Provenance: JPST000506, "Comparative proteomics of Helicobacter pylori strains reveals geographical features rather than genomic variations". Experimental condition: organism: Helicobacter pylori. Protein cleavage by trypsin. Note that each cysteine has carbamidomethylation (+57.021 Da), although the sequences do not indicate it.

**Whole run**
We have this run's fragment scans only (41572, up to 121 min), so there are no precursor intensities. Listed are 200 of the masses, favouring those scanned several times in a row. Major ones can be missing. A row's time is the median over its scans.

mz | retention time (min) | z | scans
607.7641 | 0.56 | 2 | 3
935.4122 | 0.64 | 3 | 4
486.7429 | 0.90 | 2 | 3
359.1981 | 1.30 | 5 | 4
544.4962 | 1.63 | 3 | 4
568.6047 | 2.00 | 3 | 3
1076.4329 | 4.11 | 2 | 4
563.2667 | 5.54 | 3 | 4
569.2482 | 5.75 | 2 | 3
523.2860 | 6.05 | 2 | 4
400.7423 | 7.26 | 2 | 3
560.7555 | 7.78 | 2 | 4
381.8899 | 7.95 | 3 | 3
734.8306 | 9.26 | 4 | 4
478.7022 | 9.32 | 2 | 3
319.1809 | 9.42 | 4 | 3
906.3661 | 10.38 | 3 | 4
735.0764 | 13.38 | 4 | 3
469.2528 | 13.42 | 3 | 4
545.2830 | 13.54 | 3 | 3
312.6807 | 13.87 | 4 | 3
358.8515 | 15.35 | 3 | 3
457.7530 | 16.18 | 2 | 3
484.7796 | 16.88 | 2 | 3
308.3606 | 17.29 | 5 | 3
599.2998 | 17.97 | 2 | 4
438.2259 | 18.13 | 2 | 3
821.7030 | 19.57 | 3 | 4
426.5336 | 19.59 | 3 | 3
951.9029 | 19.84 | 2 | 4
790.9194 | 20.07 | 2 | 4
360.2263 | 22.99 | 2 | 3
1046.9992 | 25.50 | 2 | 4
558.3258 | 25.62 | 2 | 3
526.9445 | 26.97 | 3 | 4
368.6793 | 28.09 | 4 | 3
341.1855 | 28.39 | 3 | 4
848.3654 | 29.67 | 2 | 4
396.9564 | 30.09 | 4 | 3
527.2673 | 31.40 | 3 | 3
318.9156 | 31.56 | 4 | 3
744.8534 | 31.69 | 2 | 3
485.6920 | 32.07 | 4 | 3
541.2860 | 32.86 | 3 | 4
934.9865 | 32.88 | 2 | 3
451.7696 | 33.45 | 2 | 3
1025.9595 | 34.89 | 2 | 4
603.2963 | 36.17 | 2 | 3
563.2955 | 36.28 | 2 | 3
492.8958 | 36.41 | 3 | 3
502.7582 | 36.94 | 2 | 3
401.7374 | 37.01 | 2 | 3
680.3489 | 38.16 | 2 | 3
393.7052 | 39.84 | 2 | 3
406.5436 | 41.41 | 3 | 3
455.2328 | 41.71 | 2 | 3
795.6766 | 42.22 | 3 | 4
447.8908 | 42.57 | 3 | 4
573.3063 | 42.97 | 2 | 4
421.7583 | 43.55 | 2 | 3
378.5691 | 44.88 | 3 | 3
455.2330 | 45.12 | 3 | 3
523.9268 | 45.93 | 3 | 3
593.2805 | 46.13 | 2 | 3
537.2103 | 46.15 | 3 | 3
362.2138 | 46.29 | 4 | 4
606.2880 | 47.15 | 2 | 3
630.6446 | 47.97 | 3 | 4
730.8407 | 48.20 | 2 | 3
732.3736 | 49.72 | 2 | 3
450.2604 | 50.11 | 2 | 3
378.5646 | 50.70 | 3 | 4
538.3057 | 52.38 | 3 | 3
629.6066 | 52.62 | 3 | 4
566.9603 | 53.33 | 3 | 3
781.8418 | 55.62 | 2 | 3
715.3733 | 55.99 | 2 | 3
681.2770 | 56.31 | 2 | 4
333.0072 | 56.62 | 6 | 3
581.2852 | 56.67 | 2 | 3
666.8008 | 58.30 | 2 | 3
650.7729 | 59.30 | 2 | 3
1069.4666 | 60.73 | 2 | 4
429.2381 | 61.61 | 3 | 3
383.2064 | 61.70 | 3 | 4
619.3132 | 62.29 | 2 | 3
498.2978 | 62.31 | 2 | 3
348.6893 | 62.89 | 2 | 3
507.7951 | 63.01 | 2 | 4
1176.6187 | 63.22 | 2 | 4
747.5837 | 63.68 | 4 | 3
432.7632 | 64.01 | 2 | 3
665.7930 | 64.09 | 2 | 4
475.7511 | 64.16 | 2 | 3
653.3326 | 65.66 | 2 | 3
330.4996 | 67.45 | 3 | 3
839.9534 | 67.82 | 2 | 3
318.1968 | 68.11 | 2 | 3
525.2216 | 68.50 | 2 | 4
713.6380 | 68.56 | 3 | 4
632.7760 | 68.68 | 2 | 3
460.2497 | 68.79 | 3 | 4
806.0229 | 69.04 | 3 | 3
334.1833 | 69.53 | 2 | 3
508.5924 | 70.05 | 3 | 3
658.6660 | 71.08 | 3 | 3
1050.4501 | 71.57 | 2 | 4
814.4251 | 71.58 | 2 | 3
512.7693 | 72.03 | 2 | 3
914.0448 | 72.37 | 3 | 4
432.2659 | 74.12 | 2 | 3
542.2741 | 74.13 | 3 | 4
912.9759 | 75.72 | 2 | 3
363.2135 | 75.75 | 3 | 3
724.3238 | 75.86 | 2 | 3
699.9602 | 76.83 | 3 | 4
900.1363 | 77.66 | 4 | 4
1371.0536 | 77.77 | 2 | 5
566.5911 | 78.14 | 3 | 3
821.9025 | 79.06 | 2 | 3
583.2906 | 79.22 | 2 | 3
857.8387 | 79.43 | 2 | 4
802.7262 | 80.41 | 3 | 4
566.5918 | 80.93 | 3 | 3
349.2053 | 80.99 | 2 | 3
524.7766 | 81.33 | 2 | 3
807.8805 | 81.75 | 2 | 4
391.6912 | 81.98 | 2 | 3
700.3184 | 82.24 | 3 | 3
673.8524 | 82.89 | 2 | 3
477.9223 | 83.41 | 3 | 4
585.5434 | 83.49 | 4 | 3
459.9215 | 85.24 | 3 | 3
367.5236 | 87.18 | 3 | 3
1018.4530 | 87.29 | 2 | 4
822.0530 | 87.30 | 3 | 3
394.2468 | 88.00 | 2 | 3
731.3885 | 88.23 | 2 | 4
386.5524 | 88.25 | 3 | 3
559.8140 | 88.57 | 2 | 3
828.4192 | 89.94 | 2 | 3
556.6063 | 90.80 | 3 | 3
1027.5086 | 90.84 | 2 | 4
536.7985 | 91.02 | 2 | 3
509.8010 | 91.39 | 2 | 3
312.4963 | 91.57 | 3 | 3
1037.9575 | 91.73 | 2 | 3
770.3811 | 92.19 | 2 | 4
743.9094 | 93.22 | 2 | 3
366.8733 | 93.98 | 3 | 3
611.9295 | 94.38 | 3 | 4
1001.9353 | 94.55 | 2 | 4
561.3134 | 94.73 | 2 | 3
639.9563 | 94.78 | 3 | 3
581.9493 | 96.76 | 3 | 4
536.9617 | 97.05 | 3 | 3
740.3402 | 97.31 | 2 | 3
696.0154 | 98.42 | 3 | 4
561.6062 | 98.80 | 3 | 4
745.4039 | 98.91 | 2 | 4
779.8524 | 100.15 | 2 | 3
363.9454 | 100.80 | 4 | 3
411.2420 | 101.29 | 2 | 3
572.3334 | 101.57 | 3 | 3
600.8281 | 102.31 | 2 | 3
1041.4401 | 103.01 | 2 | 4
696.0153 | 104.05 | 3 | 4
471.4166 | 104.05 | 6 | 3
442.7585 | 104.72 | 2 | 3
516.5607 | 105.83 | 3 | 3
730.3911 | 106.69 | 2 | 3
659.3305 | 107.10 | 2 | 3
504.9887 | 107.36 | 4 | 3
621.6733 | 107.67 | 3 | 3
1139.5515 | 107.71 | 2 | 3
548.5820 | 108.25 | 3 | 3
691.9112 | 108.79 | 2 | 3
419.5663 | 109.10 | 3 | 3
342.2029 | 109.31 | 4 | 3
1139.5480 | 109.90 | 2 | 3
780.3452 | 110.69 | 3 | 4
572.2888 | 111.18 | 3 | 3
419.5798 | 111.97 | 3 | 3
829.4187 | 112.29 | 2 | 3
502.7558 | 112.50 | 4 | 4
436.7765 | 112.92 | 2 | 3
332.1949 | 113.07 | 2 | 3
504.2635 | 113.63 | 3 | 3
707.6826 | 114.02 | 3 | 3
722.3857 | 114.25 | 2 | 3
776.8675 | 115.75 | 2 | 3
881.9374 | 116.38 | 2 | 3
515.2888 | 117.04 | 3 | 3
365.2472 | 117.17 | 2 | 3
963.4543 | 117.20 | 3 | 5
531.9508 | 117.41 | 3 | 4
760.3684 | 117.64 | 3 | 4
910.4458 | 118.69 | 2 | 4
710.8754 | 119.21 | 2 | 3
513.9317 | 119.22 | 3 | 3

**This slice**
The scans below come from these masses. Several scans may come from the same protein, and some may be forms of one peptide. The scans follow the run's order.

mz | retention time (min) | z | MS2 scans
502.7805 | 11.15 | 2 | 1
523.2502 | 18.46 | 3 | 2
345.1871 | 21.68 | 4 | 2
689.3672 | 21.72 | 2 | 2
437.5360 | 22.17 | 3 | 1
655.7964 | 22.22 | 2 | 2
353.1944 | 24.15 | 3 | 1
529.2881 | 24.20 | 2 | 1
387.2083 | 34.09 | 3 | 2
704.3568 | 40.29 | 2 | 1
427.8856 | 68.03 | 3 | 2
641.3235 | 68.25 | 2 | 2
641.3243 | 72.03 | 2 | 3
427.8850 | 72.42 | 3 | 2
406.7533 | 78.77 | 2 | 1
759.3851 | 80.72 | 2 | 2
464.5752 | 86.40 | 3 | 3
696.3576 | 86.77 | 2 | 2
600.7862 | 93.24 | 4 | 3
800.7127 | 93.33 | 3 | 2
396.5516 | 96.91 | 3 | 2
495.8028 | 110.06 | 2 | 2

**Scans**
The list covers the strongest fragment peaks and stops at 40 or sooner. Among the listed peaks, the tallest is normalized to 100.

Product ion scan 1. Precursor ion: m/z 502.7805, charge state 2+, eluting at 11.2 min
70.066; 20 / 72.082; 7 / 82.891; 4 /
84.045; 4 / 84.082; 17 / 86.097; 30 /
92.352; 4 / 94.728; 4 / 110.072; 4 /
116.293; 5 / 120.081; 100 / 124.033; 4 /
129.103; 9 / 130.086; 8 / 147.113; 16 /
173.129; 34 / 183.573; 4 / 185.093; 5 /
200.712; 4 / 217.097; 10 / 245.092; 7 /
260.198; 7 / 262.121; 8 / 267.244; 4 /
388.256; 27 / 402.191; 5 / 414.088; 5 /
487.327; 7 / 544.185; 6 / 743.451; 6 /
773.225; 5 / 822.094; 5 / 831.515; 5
Leading candidate: FNQQVGAIK, 0.99
Fragment matches:
immonium F 120.08
immonium L/I 86.10
y4 388.26
immonium K-17 84.08
y1 147.11
y1-18 129.10
b2 262.12
y1-17 130.09
y5 487.33
immonium V 72.08
b2-17 245.09
y2 260.20
y7 743.45
immonium Q-17 84.05

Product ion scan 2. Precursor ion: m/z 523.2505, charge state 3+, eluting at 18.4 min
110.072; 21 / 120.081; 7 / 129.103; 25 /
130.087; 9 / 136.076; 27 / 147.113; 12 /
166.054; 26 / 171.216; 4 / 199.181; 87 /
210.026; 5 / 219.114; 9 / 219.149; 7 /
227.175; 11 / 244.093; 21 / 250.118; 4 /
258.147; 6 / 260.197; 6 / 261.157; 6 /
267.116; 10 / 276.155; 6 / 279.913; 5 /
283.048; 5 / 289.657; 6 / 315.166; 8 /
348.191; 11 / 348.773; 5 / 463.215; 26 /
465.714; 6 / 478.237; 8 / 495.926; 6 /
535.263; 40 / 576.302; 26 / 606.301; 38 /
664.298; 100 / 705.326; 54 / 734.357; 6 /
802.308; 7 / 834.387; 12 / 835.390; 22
Leading candidate: TRNYAQEELDSNK, 0.99
Fragment matches:
b4 535.26
b5 606.30
immonium Y 136.08
y5 576.30
y4 463.22
y1-18 129.10
y7 834.39
y1 147.11
y3 348.19
y1-17 130.09
b6 734.36
y2 261.16

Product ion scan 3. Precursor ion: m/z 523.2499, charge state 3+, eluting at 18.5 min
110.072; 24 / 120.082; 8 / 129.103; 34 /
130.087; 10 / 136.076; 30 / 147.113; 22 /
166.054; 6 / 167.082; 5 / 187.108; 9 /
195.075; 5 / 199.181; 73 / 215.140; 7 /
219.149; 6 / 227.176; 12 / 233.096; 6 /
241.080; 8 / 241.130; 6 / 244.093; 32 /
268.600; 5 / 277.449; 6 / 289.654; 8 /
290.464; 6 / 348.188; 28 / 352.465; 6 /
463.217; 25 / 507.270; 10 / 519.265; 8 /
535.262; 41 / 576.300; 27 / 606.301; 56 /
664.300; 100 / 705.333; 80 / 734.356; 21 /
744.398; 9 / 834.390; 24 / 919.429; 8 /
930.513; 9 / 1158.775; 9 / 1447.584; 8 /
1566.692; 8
Same precursor as scan 2 and at about the same time. The peaks in common include scan 2's b4, b5, b6, y1, y3, y4, y5 and y7.
Leading candidate: TRNYAQEELDSNK, 0.99
Fragment matches:
y6 705.33
b5 606.30
b4 535.26
y1-18 129.10
immonium Y 136.08
y3 348.19
y5 576.30
y4 463.22
y7 834.39
y1 147.11
b6 734.36
y1-17 130.09
a4 507.27
b2-17 241.13

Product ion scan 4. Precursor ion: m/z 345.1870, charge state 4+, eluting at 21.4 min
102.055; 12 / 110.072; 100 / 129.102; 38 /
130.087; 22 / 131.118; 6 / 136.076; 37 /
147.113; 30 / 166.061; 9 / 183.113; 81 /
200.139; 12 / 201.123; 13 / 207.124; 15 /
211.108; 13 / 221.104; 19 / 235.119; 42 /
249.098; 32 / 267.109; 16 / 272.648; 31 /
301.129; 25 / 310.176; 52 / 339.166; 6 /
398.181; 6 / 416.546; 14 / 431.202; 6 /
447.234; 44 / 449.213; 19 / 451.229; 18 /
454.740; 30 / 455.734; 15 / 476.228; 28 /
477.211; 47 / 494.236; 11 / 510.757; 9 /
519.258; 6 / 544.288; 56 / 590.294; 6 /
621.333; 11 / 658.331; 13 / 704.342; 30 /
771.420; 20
Leading candidate: IQVEHLNPHYK, 0.99
Fragment matches:
immonium H 110.07
y4 544.29
y2 310.18
y3 447.23
int. PH 235.12
y1-18 129.10
immonium Y 136.08
int. EH-18 249.10
y4^2 272.65
y7^2 454.74
y1 147.11
int. HY 301.13
y1-17 130.09
y6 771.42
int. EH 267.11
int. PH-28 207.12
y5 658.33
immonium E 102.06
int. QVEH 494.24
b5-17 590.29
y8^2 519.26
int. PHY 398.18

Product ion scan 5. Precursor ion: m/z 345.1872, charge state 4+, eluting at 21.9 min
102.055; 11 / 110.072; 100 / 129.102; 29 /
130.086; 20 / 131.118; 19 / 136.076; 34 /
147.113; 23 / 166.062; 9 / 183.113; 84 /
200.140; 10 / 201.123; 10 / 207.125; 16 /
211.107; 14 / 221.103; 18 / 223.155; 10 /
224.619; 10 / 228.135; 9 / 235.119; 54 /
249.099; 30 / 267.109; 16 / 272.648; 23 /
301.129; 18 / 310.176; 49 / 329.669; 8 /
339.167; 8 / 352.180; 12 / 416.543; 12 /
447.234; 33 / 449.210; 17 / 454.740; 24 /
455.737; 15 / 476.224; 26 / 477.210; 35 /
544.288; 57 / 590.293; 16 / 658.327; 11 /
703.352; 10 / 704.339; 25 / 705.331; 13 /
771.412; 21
The same precursor as scan 4. Recurring here: scan 4's y1, y2, y3, y4, y4^2, y5, y6 and y7^2.
Leading candidate: IQVEHLNPHYK, 0.99
Fragment matches:
immonium H 110.07
y4 544.29
int. PH 235.12
y2 310.18
immonium Y 136.08
y3 447.23
int. EH-18 249.10
y1-18 129.10
y7^2 454.74
y1 147.11
y4^2 272.65
y6 771.41
y1-17 130.09
int. HY 301.13
b5-17 590.29
int. PH-28 207.13
int. EH 267.11
y5 658.33
immonium E 102.06
int. QV-28 200.14
int. QV 228.14
y5^2 329.67

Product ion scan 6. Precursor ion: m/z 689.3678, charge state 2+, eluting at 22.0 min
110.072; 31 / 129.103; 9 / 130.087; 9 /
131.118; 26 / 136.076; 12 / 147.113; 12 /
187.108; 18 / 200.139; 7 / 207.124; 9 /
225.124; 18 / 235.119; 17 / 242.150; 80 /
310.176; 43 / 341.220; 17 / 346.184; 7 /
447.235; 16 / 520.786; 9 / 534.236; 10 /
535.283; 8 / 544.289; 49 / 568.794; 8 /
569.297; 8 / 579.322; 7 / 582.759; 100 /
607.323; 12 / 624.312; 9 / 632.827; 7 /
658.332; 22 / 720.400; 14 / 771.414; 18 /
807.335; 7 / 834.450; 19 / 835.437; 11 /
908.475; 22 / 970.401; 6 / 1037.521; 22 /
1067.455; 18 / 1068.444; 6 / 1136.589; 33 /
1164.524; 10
The same neutral mass as scan 5, in a different charge state and at about the same time. The peaks in common include that scan's y1, y2, y3, y4, y5 and y6.
Leading candidate: IQVEHLNPHYK, 0.99
Fragment matches:
b2 242.15
y4 544.29
y2 310.18
y9 1136.59
immonium H 110.07
y8 1037.52
y7 908.48
y5 658.33
b7 834.45
b2-17 225.12
y6 771.41
int. PH 235.12
b3 341.22
y3 447.24
b6 720.40
immonium Y 136.08
b5 607.32
y1 147.11
y1-17 130.09
y1-18 129.10
int. PH-28 207.12
y10-17^2 624.31
y9^2 13C 569.30
y9^2 568.79
y10^2 632.83
a5 579.32

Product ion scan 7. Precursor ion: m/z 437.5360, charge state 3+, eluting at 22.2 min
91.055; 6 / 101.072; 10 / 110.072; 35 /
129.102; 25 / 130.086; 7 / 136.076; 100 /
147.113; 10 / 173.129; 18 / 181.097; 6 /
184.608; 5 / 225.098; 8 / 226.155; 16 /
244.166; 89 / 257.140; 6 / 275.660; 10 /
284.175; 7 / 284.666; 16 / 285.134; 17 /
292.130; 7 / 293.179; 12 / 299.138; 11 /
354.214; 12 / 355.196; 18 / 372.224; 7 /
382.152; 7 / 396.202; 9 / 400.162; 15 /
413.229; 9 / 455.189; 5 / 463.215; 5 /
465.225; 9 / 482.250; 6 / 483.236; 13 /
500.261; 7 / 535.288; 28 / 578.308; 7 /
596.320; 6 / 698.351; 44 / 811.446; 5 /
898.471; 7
Leading candidate: NYAQEELDSNK, 0.60; else another sequence or form, 0.40
Fragment matches:
immonium Y 136.08
y1-18 129.10
y1 147.11
immonium Q 101.07
y1-17 130.09
y4 463.22
Another precursor seems to contribute: KFHSLYYQPK [z=3] - y2 244.17, y3 372.22, b3 413.23, b4 500.26, y4 535.29, y5 698.35, y7 898.47

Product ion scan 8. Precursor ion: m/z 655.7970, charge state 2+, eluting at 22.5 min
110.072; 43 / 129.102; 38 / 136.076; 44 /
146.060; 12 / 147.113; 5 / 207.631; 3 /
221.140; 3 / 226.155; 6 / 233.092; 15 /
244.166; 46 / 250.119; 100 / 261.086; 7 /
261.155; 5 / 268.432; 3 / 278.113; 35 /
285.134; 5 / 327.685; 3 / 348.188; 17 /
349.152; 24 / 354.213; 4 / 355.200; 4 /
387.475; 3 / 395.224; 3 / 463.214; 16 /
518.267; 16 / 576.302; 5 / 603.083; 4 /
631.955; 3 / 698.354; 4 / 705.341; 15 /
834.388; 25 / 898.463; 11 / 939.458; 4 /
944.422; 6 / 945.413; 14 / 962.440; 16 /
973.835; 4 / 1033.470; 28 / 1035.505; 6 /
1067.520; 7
Relative to scan 3, this peptide measures about 257.15 Da lighter. Shared peaks include scan 3's y1, y3, y4, y5, y6 and y7. Moved by the same mass: scan 3's b4 to 278.11 (b2 here), b5 to 349.15 (b3 here).
Leading candidate: NYAQEELDSNK, 0.99
Fragment matches:
a2 250.12
immonium Y 136.08
y1-18 129.10
b2 278.11
y9 1033.47
y7 834.39
b3 349.15
y3 348.19
y8 962.44
y4 463.21
y6 705.34
b2-17 261.09
y8-18 944.42
y1 147.11
y2 261.16
y5 576.30

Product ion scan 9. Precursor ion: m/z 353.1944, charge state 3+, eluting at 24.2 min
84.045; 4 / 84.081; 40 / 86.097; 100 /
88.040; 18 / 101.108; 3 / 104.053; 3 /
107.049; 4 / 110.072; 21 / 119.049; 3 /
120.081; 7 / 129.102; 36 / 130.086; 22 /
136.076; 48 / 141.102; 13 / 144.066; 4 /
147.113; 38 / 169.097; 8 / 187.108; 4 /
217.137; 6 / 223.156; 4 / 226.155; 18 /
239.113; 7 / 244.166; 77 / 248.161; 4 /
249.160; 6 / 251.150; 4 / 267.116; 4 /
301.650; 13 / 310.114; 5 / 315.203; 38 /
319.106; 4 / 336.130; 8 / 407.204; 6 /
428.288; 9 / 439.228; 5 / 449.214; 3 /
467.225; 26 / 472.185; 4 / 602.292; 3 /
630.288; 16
Leading candidate: DTHLYIAPK, 0.99
Fragment matches:
immonium L/I 86.10
y2 244.17
immonium Y 136.08
immonium K-17 84.08
y3 315.20
y1 147.11
y1-18 129.10
b4 467.23
y1-17 130.09
immonium H 110.07
a1 88.04
y2-18 226.16
b5 630.29
int. AP-28 141.10
y4 428.29
int. AP 169.10
b3-18 336.13
int. TH 239.11
a4 439.23
int. HL 251.15
int. HL-28 223.16
a5 602.29
immonium K 101.11
b4-18 449.21

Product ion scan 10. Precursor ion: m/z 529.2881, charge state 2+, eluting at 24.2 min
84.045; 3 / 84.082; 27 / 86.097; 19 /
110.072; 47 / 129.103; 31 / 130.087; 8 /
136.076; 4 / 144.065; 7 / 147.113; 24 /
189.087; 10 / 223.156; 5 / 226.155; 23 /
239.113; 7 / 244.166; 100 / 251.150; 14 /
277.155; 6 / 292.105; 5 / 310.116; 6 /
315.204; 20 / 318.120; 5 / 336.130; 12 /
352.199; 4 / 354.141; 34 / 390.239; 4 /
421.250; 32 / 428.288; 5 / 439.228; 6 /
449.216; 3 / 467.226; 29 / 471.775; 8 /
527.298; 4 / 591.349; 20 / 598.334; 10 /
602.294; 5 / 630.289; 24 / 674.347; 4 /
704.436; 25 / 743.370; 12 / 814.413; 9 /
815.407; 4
Same neutral mass as scan 9, in a different charge state and at about the same time. Recurring here: scan 9's b4, b5, y1, y2, y3 and y4.
Leading candidate: DTHLYIAPK, 0.99
Fragment matches:
y2 244.17
immonium H 110.07
b3 354.14
y7^2 421.25
y1-18 129.10
b4 467.23
immonium K-17 84.08
y6 704.44
y1 147.11
b5 630.29
y2-18 226.16
y5 591.35
y3 315.20
immonium L/I 86.10
int. HL 251.15
b3-18 336.13
b6 743.37
a2 189.09
b7 814.41
y1-17 130.09
y8^2 471.78
int. TH 239.11
a4 439.23
int. LY 277.16
y4 428.29
a5 602.29
int. HL-28 223.16
int. HLYI 527.30
int. LYI 390.24
int. THL 352.20
immonium Y 136.08
b4-18 449.22

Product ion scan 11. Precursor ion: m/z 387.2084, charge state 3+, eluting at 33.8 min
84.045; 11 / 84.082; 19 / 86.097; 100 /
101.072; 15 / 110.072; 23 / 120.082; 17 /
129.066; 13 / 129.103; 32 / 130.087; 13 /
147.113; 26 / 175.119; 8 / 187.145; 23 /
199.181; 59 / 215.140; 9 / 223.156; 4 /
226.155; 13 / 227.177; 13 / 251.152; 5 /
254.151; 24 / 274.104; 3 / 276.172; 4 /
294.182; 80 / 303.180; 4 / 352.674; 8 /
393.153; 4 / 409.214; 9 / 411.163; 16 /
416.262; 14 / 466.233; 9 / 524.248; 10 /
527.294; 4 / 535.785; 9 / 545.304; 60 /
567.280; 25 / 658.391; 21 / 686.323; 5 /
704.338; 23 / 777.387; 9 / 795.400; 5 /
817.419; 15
Leading candidate: AGTIIHTGDFK, 0.99
Fragment matches:
immonium L/I 86.10
y2 294.18
int. II-28 199.18
y1-18 129.10
y1 147.11
y5 567.28
y6 704.34
immonium H 110.07
int. TI-28 187.15
immonium K-17 84.08
immonium F 120.08
int. HTGD 411.16
a2 101.07
y7 817.42
b2 129.07
int. II 227.18
y1-17 130.09
y3 409.21
int. TI 215.14
y10-18^2 535.79
y4 466.23
y6^2 352.67
int. IH 251.15
y6-18 686.32
int. IH-28 223.16
y2-18 276.17
int. TGD 274.10

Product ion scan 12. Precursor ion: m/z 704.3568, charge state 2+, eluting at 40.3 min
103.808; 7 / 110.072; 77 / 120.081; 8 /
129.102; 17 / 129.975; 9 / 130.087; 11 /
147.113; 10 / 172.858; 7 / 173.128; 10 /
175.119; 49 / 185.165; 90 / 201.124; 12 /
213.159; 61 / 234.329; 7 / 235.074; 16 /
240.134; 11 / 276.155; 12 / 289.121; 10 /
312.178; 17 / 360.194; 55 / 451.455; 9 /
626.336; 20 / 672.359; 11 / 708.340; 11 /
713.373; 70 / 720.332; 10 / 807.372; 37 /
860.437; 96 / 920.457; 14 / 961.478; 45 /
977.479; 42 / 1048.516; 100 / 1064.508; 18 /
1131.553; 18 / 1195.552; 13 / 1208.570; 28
Leading candidate: VIM(+15.99)STFSSNIHR, 0.99
Fragment matches:
y9 1048.52
y7 860.44
a2 185.17
immonium H 110.07
y6 713.37
b2 213.16
b3 360.19
y1 175.12
y8 961.48
y5 626.34
y10-64 1131.55
y2 312.18
int. M(+15.99)S 235.07
y10 1195.55
precursor-64^2 672.36
immonium F 120.08
Another precursor seems to contribute: ISGSSGLSDSEIEK [z=2] - y1 147.11, b2 201.12, y2 276.16, y7 807.37, y8 920.46, y9 977.48, y10 1064.51, y12 1208.57

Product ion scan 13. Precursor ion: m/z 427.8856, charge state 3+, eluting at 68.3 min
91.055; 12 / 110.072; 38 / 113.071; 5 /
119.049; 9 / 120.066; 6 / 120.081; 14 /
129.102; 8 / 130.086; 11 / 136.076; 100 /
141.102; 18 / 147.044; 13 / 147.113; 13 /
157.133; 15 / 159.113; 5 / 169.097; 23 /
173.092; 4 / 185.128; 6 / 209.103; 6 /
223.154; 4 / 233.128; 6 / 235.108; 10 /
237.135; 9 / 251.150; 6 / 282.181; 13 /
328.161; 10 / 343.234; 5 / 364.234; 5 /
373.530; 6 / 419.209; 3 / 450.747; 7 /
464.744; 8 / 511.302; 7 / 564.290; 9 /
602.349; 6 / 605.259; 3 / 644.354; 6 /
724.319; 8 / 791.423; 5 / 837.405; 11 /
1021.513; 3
Leading candidate: YPAIICHVHAT, 0.99
Fragment matches:
immonium Y 136.08
immonium H 110.07
int. PA 169.10
int. PA-28 141.10
int. AI-28 157.13
int. PAI 282.18
y7 837.41
y3 328.16
y5 564.29
int. HV 237.14
y6 724.32
int. HA 209.10
int. AI 185.13
y10^3 373.53
y1 120.07
a2 233.13
y2-18 173.09
y7^2 419.21
y9 1021.51

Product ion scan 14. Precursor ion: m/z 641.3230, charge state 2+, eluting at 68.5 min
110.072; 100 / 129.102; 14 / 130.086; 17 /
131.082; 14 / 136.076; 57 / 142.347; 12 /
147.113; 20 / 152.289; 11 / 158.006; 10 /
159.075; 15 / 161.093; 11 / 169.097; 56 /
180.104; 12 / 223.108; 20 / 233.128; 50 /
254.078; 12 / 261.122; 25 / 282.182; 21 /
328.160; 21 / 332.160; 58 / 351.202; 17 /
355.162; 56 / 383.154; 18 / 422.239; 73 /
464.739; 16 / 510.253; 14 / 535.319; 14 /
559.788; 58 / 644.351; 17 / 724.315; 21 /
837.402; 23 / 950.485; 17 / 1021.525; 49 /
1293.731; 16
Same neutral mass as scan 13, in a different charge state and at about the same time. The peaks in common include scan 13's y3, y6, y7 and y9.
Leading candidate: YPAIICHVHAT, 0.99
Fragment matches:
immonium H 110.07
b3 332.16
y10^2 559.79
immonium Y 136.08
int. PA 169.10
a2 233.13
y9 1021.53
b2 261.12
y7 837.40
int. PAI 282.18
y6 724.32
y3 328.16
y8 950.49

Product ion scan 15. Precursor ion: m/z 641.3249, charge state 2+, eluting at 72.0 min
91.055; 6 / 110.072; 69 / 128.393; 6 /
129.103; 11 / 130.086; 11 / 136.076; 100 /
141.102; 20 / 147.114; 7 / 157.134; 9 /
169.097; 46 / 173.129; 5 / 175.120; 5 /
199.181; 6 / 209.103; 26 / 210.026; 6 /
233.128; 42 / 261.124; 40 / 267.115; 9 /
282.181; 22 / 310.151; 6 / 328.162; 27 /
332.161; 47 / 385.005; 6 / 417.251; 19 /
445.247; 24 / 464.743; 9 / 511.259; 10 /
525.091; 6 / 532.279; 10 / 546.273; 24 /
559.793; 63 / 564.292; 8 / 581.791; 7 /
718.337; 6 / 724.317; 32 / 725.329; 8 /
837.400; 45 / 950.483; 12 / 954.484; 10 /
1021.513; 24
The same neutral mass as scan 13, in a different charge state, but 4 min later. Recurring here: scan 13's y3, y5, y6, y7 and y9.
Leading candidate: YPAIICHVHAT, 0.99
Fragment matches:
immonium Y 136.08
immonium H 110.07
y10^2 559.79
b3 332.16
int. PA 169.10
y7 837.40
a2 233.13
b2 261.12
y6 724.32
y3 328.16
int. HA 209.10
b4 445.25
y9 1021.51
b9^2 546.27
int. PAI 282.18
int. PA-28 141.10
a4 417.25
y8 950.48
y9^2 511.26
b8 954.48
y5 564.29
b10^2 581.79
y3-18 310.15

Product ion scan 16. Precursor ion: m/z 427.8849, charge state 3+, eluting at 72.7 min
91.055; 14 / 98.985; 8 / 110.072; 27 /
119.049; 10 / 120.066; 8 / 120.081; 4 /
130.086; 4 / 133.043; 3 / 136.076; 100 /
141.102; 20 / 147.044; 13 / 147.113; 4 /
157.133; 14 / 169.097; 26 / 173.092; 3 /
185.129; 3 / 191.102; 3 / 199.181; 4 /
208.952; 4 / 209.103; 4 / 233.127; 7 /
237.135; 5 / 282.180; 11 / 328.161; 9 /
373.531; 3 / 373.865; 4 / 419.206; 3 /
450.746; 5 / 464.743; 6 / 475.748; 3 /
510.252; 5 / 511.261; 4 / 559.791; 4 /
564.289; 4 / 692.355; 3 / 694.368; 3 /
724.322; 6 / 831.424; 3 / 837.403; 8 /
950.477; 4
Same neutral mass as scan 14, at another charge, but 4 min later. The peaks in common include that scan's y3, y6, y7, y8 and y10^2.
Leading candidate: YPAIICHVHAT, 0.99
Fragment matches:
immonium Y 136.08
immonium H 110.07
int. PA 169.10
int. PA-28 141.10
int. AI-28 157.13
int. PAI 282.18
y3 328.16
y7 837.40
y1 120.07
a2 233.13
y6 724.32
int. HV 237.14
int. ICHV 510.25
int. HA 209.10
y10^3 13C 373.87
y8 950.48
y5 564.29
y10^2 559.79
y9^2 511.26
y10^3 373.53
int. AI 185.13
y2-18 173.09
int. PAIICH 692.36
y2 191.10
y7^2 419.21
immonium C(cam) 133.04
y8^2 475.75

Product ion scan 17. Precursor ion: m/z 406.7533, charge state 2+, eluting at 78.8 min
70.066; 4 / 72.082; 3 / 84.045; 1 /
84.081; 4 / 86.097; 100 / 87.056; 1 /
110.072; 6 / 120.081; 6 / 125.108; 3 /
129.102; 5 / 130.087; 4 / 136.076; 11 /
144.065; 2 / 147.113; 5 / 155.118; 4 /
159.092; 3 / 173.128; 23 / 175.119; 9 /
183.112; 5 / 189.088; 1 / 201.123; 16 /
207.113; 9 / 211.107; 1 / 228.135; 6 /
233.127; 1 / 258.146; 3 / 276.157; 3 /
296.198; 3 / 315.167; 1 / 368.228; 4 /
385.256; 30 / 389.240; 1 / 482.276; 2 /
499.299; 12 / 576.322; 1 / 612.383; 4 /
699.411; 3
Leading candidate: LSLNPIR, 0.99
Fragment matches:
immonium L/I 86.10
y3 385.26
a2 173.13
b2 201.12
y4 499.30
y1 175.12
int. LN 228.14
b2-18 183.11
y3-17 368.23
immonium P 70.07
y5 612.38
b3-18 296.20
y6 699.41
y4-17 482.28
immonium N 87.06
int. SLN 315.17

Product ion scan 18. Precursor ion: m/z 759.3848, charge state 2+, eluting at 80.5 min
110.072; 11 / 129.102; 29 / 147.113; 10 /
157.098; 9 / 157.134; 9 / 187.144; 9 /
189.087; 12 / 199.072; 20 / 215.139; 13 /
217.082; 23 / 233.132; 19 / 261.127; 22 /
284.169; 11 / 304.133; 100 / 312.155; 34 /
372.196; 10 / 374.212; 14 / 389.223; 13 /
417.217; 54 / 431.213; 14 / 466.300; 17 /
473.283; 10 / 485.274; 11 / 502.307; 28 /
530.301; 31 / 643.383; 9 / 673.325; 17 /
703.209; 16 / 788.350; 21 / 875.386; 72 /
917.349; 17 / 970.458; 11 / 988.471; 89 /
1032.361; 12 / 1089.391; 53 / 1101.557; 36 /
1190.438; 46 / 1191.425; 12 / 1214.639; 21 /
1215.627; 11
Leading candidate: GVM(+15.99)LLLSDSTNSHK, 0.99
Fragment matches:
b3 304.13
y9 988.47
y8 875.39
b4 417.22
y10 1101.56
b5 530.30
a2 129.10
a5 502.31
int. M(+15.99)L 261.13
y7 788.35
y11 1214.64
int. M(+15.99)L-28 233.13
y6 673.33
b5-64 466.30
int. M(+15.99)LL 374.21
a4 389.22
int. ST 189.09
immonium H 110.07
y2 284.17
y9-18 970.46
int. VM(+15.99)LL 473.28
y1 147.11
b6 643.38
b2 157.10

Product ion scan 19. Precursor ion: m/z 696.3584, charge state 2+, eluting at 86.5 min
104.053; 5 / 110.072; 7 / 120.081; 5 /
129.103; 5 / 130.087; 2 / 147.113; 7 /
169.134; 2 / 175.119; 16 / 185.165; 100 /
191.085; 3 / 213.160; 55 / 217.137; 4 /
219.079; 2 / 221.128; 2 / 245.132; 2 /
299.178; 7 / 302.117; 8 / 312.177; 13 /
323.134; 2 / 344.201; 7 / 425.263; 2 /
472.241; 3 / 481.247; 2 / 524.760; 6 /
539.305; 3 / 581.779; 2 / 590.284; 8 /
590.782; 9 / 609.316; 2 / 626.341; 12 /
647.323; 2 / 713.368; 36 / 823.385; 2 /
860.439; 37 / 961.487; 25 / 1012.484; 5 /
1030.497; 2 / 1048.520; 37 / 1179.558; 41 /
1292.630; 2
Compared with scan 12, this peptide measures about 16.00 Da lighter. Shared peaks include that scan's b2, y1, y2, y5, y6, y7, y8 and y9. Shifted by that mass: that scan's b3 to 344.20, y10 to 1179.56.
Leading candidate: VIMSTFSSNIHR, 0.99
Fragment matches:
a2 185.17
b2 213.16
y10 1179.56
y7 860.44
y9 1048.52
y6 713.37
y8 961.49
y1 175.12
y2 312.18
y5 626.34
y10^2 13C 590.78
y10^2 590.28
immonium H 110.07
b3 344.20
y9^2 524.76
immonium F 120.08
immonium M 104.05
int. IM-28 217.14
y4 539.31
y8-18^2 472.24
int. MS-28 191.09
y8^2 481.25
int. MS 219.08
y3 425.26
y9-18 1030.50
y5-17 609.32
y11 1292.63
int. IM 245.13

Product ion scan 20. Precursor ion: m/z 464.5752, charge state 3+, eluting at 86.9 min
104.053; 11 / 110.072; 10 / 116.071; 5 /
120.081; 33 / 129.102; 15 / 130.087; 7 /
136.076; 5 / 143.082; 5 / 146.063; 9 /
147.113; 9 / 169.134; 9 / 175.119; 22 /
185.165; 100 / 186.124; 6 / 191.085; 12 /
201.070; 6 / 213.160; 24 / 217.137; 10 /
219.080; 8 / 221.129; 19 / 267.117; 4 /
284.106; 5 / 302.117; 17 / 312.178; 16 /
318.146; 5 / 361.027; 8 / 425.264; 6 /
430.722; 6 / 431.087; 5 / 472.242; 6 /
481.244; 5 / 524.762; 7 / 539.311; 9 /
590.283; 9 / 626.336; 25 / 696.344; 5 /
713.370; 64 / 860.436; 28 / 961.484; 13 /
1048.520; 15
Same neutral mass as scan 19, in a different charge state and at about the same time. Recurring here: scan 19's y5, y6, y7, y8, y8^2, y9, y9^2 and y10^2.
Leading candidate: VIMSTFSSNIHR, 0.99
Fragment matches:
a2 185.17
y6 713.37
immonium F 120.08
y7 860.44
y5 626.34
b2 213.16
y1 175.12
y2 312.18
y9 1048.52
y8 961.48
int. MS-28 191.09
immonium M 104.05
immonium H 110.07
y10^2 590.28
int. MS 219.08
y9^2 524.76
y3 425.26
y8-18^2 472.24
int. MS-18 201.07
y7^2 430.72
y8^2 481.24
y6-17 696.34

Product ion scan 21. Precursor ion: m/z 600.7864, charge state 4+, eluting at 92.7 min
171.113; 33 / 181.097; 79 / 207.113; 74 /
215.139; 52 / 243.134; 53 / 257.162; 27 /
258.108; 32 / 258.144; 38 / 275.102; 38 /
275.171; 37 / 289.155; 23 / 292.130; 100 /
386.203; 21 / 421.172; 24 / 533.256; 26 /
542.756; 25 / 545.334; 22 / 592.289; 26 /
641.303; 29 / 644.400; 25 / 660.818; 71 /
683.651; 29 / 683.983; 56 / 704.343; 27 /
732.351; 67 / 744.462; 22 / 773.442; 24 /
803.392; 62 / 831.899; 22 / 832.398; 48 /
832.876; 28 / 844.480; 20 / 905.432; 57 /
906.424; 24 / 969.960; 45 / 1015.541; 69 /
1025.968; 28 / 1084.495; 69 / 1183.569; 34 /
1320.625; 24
Leading candidate: VAYQEFDNIHVSGHAAQEEQK, 0.99
Fragment matches:
int. YQ 292.13
y12^2 660.82
y10 1084.50
y6 732.35
y7 803.39
y16^2 905.43
y17^2 969.96
y2-17 258.14
y2 275.17
y11 1183.57
b2 171.11
int. QE 258.11
y2-18 257.16
y11^2 592.29
y4 533.26
y10^2 542.76
int. YQE 421.17
y12 1320.63
y15^2 831.90
y3-18 386.20
Another precursor seems to contribute: AIGNAEVIDVAK [z=2] - y6 644.40, y7 773.44, y8 844.48, y10 1015.54

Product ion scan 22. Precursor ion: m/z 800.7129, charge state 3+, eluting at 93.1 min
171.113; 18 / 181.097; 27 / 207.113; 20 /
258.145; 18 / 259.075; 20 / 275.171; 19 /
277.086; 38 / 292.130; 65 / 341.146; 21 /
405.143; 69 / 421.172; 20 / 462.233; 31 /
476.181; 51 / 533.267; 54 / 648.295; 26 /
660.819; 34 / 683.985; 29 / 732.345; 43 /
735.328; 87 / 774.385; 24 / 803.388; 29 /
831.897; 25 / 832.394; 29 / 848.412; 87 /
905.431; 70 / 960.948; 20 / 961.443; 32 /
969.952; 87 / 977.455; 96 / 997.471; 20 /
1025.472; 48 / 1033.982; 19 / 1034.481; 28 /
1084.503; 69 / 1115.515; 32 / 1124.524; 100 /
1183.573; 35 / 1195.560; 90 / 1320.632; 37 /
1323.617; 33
Same neutral mass as scan 21, at another charge and at about the same time. Shared peaks include that scan's y7, y10, y11, y12, y12^2, y15^2, y16^2 and y17^2.
Leading candidate: VAYQEFDNIHVSGHAAQEEQK, 0.99
Fragment matches:
y17^2 969.95
y16^2 905.43
y10 1084.50
int. YQ 292.13
y18-17^2 1025.47
y12 1320.63
y11 1183.57
y12^2 660.82
y17-17^2 961.44
y19^2 1115.52
b4 462.23
y15^2 13C 832.39
y7 803.39
y18^2 13C 1034.48
y15^2 831.90
y14^2 774.39
y9 997.47
int. YQE 421.17
y17-18^2 960.95
y2 275.17
y18^2 1033.98
y2-17 258.15
b2 171.11
Another precursor seems to contribute: M(+15.99)EQAFELSDASAER [z=2] - b2 277.09, b3 405.14, b4 476.18, y5 533.27, y6 648.30, y7 735.33, y8 848.41, y9 977.46, y10 1124.52, y11 1195.56, y12 1323.62

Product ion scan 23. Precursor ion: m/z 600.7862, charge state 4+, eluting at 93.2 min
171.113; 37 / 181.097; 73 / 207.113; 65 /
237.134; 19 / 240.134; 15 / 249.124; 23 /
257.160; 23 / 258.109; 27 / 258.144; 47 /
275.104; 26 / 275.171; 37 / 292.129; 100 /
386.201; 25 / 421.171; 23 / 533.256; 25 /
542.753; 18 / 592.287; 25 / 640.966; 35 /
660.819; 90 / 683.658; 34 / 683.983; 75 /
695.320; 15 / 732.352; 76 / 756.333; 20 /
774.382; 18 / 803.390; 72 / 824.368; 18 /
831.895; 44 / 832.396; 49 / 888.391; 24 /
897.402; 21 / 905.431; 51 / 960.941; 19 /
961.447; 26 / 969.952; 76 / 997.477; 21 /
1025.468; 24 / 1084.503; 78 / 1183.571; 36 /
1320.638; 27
The same precursor as scan 21. The peaks in common include scan 21's y10^2, y11, y11^2, y12, y12^2, y15^2, y16^2 and y17^2.
Leading candidate: VAYQEFDNIHVSGHAAQEEQK, 0.99
Fragment matches:
int. YQ 292.13
y12^2 660.82
y10 1084.50
y17^2 969.95
y6 732.35
y7 803.39
y16^2 905.43
y15^2 13C 832.40
y2-17 258.14
y15^2 831.90
b2 171.11
y2 275.17
y11 1183.57
y12 1320.64
int. QE 258.11
y17-17^2 961.45
y3-18 386.20
y4 533.26
y11^2 592.29
y18-17^2 1025.47
int. YQE 421.17
y2-18 257.16
y9 997.48
y17-18^2 960.94
int. HV 237.13
y10^2 542.75
y14^2 774.38

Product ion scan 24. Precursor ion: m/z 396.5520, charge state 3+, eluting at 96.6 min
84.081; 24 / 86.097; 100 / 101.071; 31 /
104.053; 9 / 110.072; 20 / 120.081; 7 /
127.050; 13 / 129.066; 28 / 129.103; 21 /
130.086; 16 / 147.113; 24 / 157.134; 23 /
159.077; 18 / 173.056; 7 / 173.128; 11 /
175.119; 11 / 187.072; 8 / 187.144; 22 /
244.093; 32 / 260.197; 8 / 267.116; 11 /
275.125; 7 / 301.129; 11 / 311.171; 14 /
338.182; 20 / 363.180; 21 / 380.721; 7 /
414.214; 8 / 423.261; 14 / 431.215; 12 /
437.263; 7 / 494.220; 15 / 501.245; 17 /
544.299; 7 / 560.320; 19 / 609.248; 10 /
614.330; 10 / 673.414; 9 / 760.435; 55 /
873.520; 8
Leading candidate: AGDAISLHYLK, 0.99
Fragment matches:
immonium L/I 86.10
y6 760.44
b3 244.09
a2 101.07
b2 129.07
immonium K-17 84.08
y1 147.11
y1-18 129.10
int. SLH 338.18
immonium H 110.07
y4 560.32
int. DA-28 159.08
int. SLHY 501.25
y1-17 130.09
y3 423.26
int. HY 301.13
int. DA 187.07
y7 873.52
int. LHY 414.21
y2 260.20
int. GD 173.06
y7^2 437.26
y6^2 380.72
Another precursor seems to contribute: HHGVIETSLDMGMR [z=4] - y1 175.12, b2 275.13, y3 363.18, b4 431.22, y4 494.22, b5 544.30, y5 609.25

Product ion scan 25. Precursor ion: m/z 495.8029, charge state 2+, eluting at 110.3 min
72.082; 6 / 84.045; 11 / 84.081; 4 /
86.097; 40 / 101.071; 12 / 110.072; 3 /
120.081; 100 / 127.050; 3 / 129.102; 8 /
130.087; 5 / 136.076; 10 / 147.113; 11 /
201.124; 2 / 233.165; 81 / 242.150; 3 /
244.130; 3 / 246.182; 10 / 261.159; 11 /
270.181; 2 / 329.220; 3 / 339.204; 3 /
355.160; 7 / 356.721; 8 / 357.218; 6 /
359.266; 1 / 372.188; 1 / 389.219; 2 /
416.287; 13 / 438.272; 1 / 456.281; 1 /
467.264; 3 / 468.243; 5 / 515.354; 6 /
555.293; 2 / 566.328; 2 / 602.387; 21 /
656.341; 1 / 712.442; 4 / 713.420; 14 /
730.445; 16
Leading candidate: FLQSVGLVK, 0.99
Fragment matches:
immonium F 120.08
a2 233.17
immonium L/I 86.10
y6 602.39
y7 730.45
y7-17 713.42
y4 416.29
immonium Q 101.07
b2 261.16
y1 147.11
immonium Q-17 84.05
y2 246.18
y7-18^2 356.72
y1-18 129.10
y5 515.35
y7-17^2 357.22
immonium V 72.08
y1-17 130.09
y7-18 712.44
immonium K-17 84.08
int. SVG 244.13
int. LQ 242.15
b3 389.22
int. VGL 270.18
b3-17 372.19
y3 359.27

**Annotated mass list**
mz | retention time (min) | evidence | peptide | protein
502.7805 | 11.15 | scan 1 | FNQQVGAIK | Hemolysin D (A0A7Z6X6P8)
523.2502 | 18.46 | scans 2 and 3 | TRNYAQEELDSNK | rnj
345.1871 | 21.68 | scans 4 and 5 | IQVEHLNPHYK | rnj
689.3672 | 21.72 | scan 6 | IQVEHLNPHYK | rnj
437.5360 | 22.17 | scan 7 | NYAQEELDSNK (uncertain) | rnj, if the peptide is right
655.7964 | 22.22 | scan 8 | NYAQEELDSNK | rnj
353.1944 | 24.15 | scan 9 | DTHLYIAPK | rqcP
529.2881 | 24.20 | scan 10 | DTHLYIAPK | rqcP
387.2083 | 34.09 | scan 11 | AGTIIHTGDFK | rnj
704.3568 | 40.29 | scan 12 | VIM(+15.99)STFSSNIHR | rnj
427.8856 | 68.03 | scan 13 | YPAIICHVHAT | a variant or close relative of rnj
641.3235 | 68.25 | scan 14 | YPAIICHVHAT | a variant or close relative of rnj
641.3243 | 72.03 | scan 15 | YPAIICHVHAT | a variant or close relative of rnj
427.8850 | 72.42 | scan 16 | YPAIICHVHAT | a variant or close relative of rnj
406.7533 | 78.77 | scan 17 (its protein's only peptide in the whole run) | LSLNPIR | Site-2 protease family protein (A0AB37UZQ0) (rests on one peptide)
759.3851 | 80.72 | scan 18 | GVM(+15.99)LLLSDSTNSHK | rnj
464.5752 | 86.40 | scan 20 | VIMSTFSSNIHR | rnj
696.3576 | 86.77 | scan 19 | VIMSTFSSNIHR | rnj
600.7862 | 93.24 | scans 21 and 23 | VAYQEFDNIHVSGHAAQEEQK | rnj
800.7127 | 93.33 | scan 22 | VAYQEFDNIHVSGHAAQEEQK | rnj
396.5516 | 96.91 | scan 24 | AGDAISLHYLK | rqcP
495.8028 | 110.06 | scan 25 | FLQSVGLVK | rqcP

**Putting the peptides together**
- Scans 2, 3, 4, 5, 6, 8, 11, 12, 13, 14, 15, 16, 18, 19, 20, 21, 22 and 23: 8 peptides of Ribonuclease J (rnj, P56185) or of its close relatives. Scan 7 may belong here too.
- Scans 9, 10, 24 and 25: 3 peptides of RQC P-site tRNA stabilizing factor (rqcP, A0A024C2E2). These scans cover residues 6-14, 43-53 and 73-81 of its 85 residues.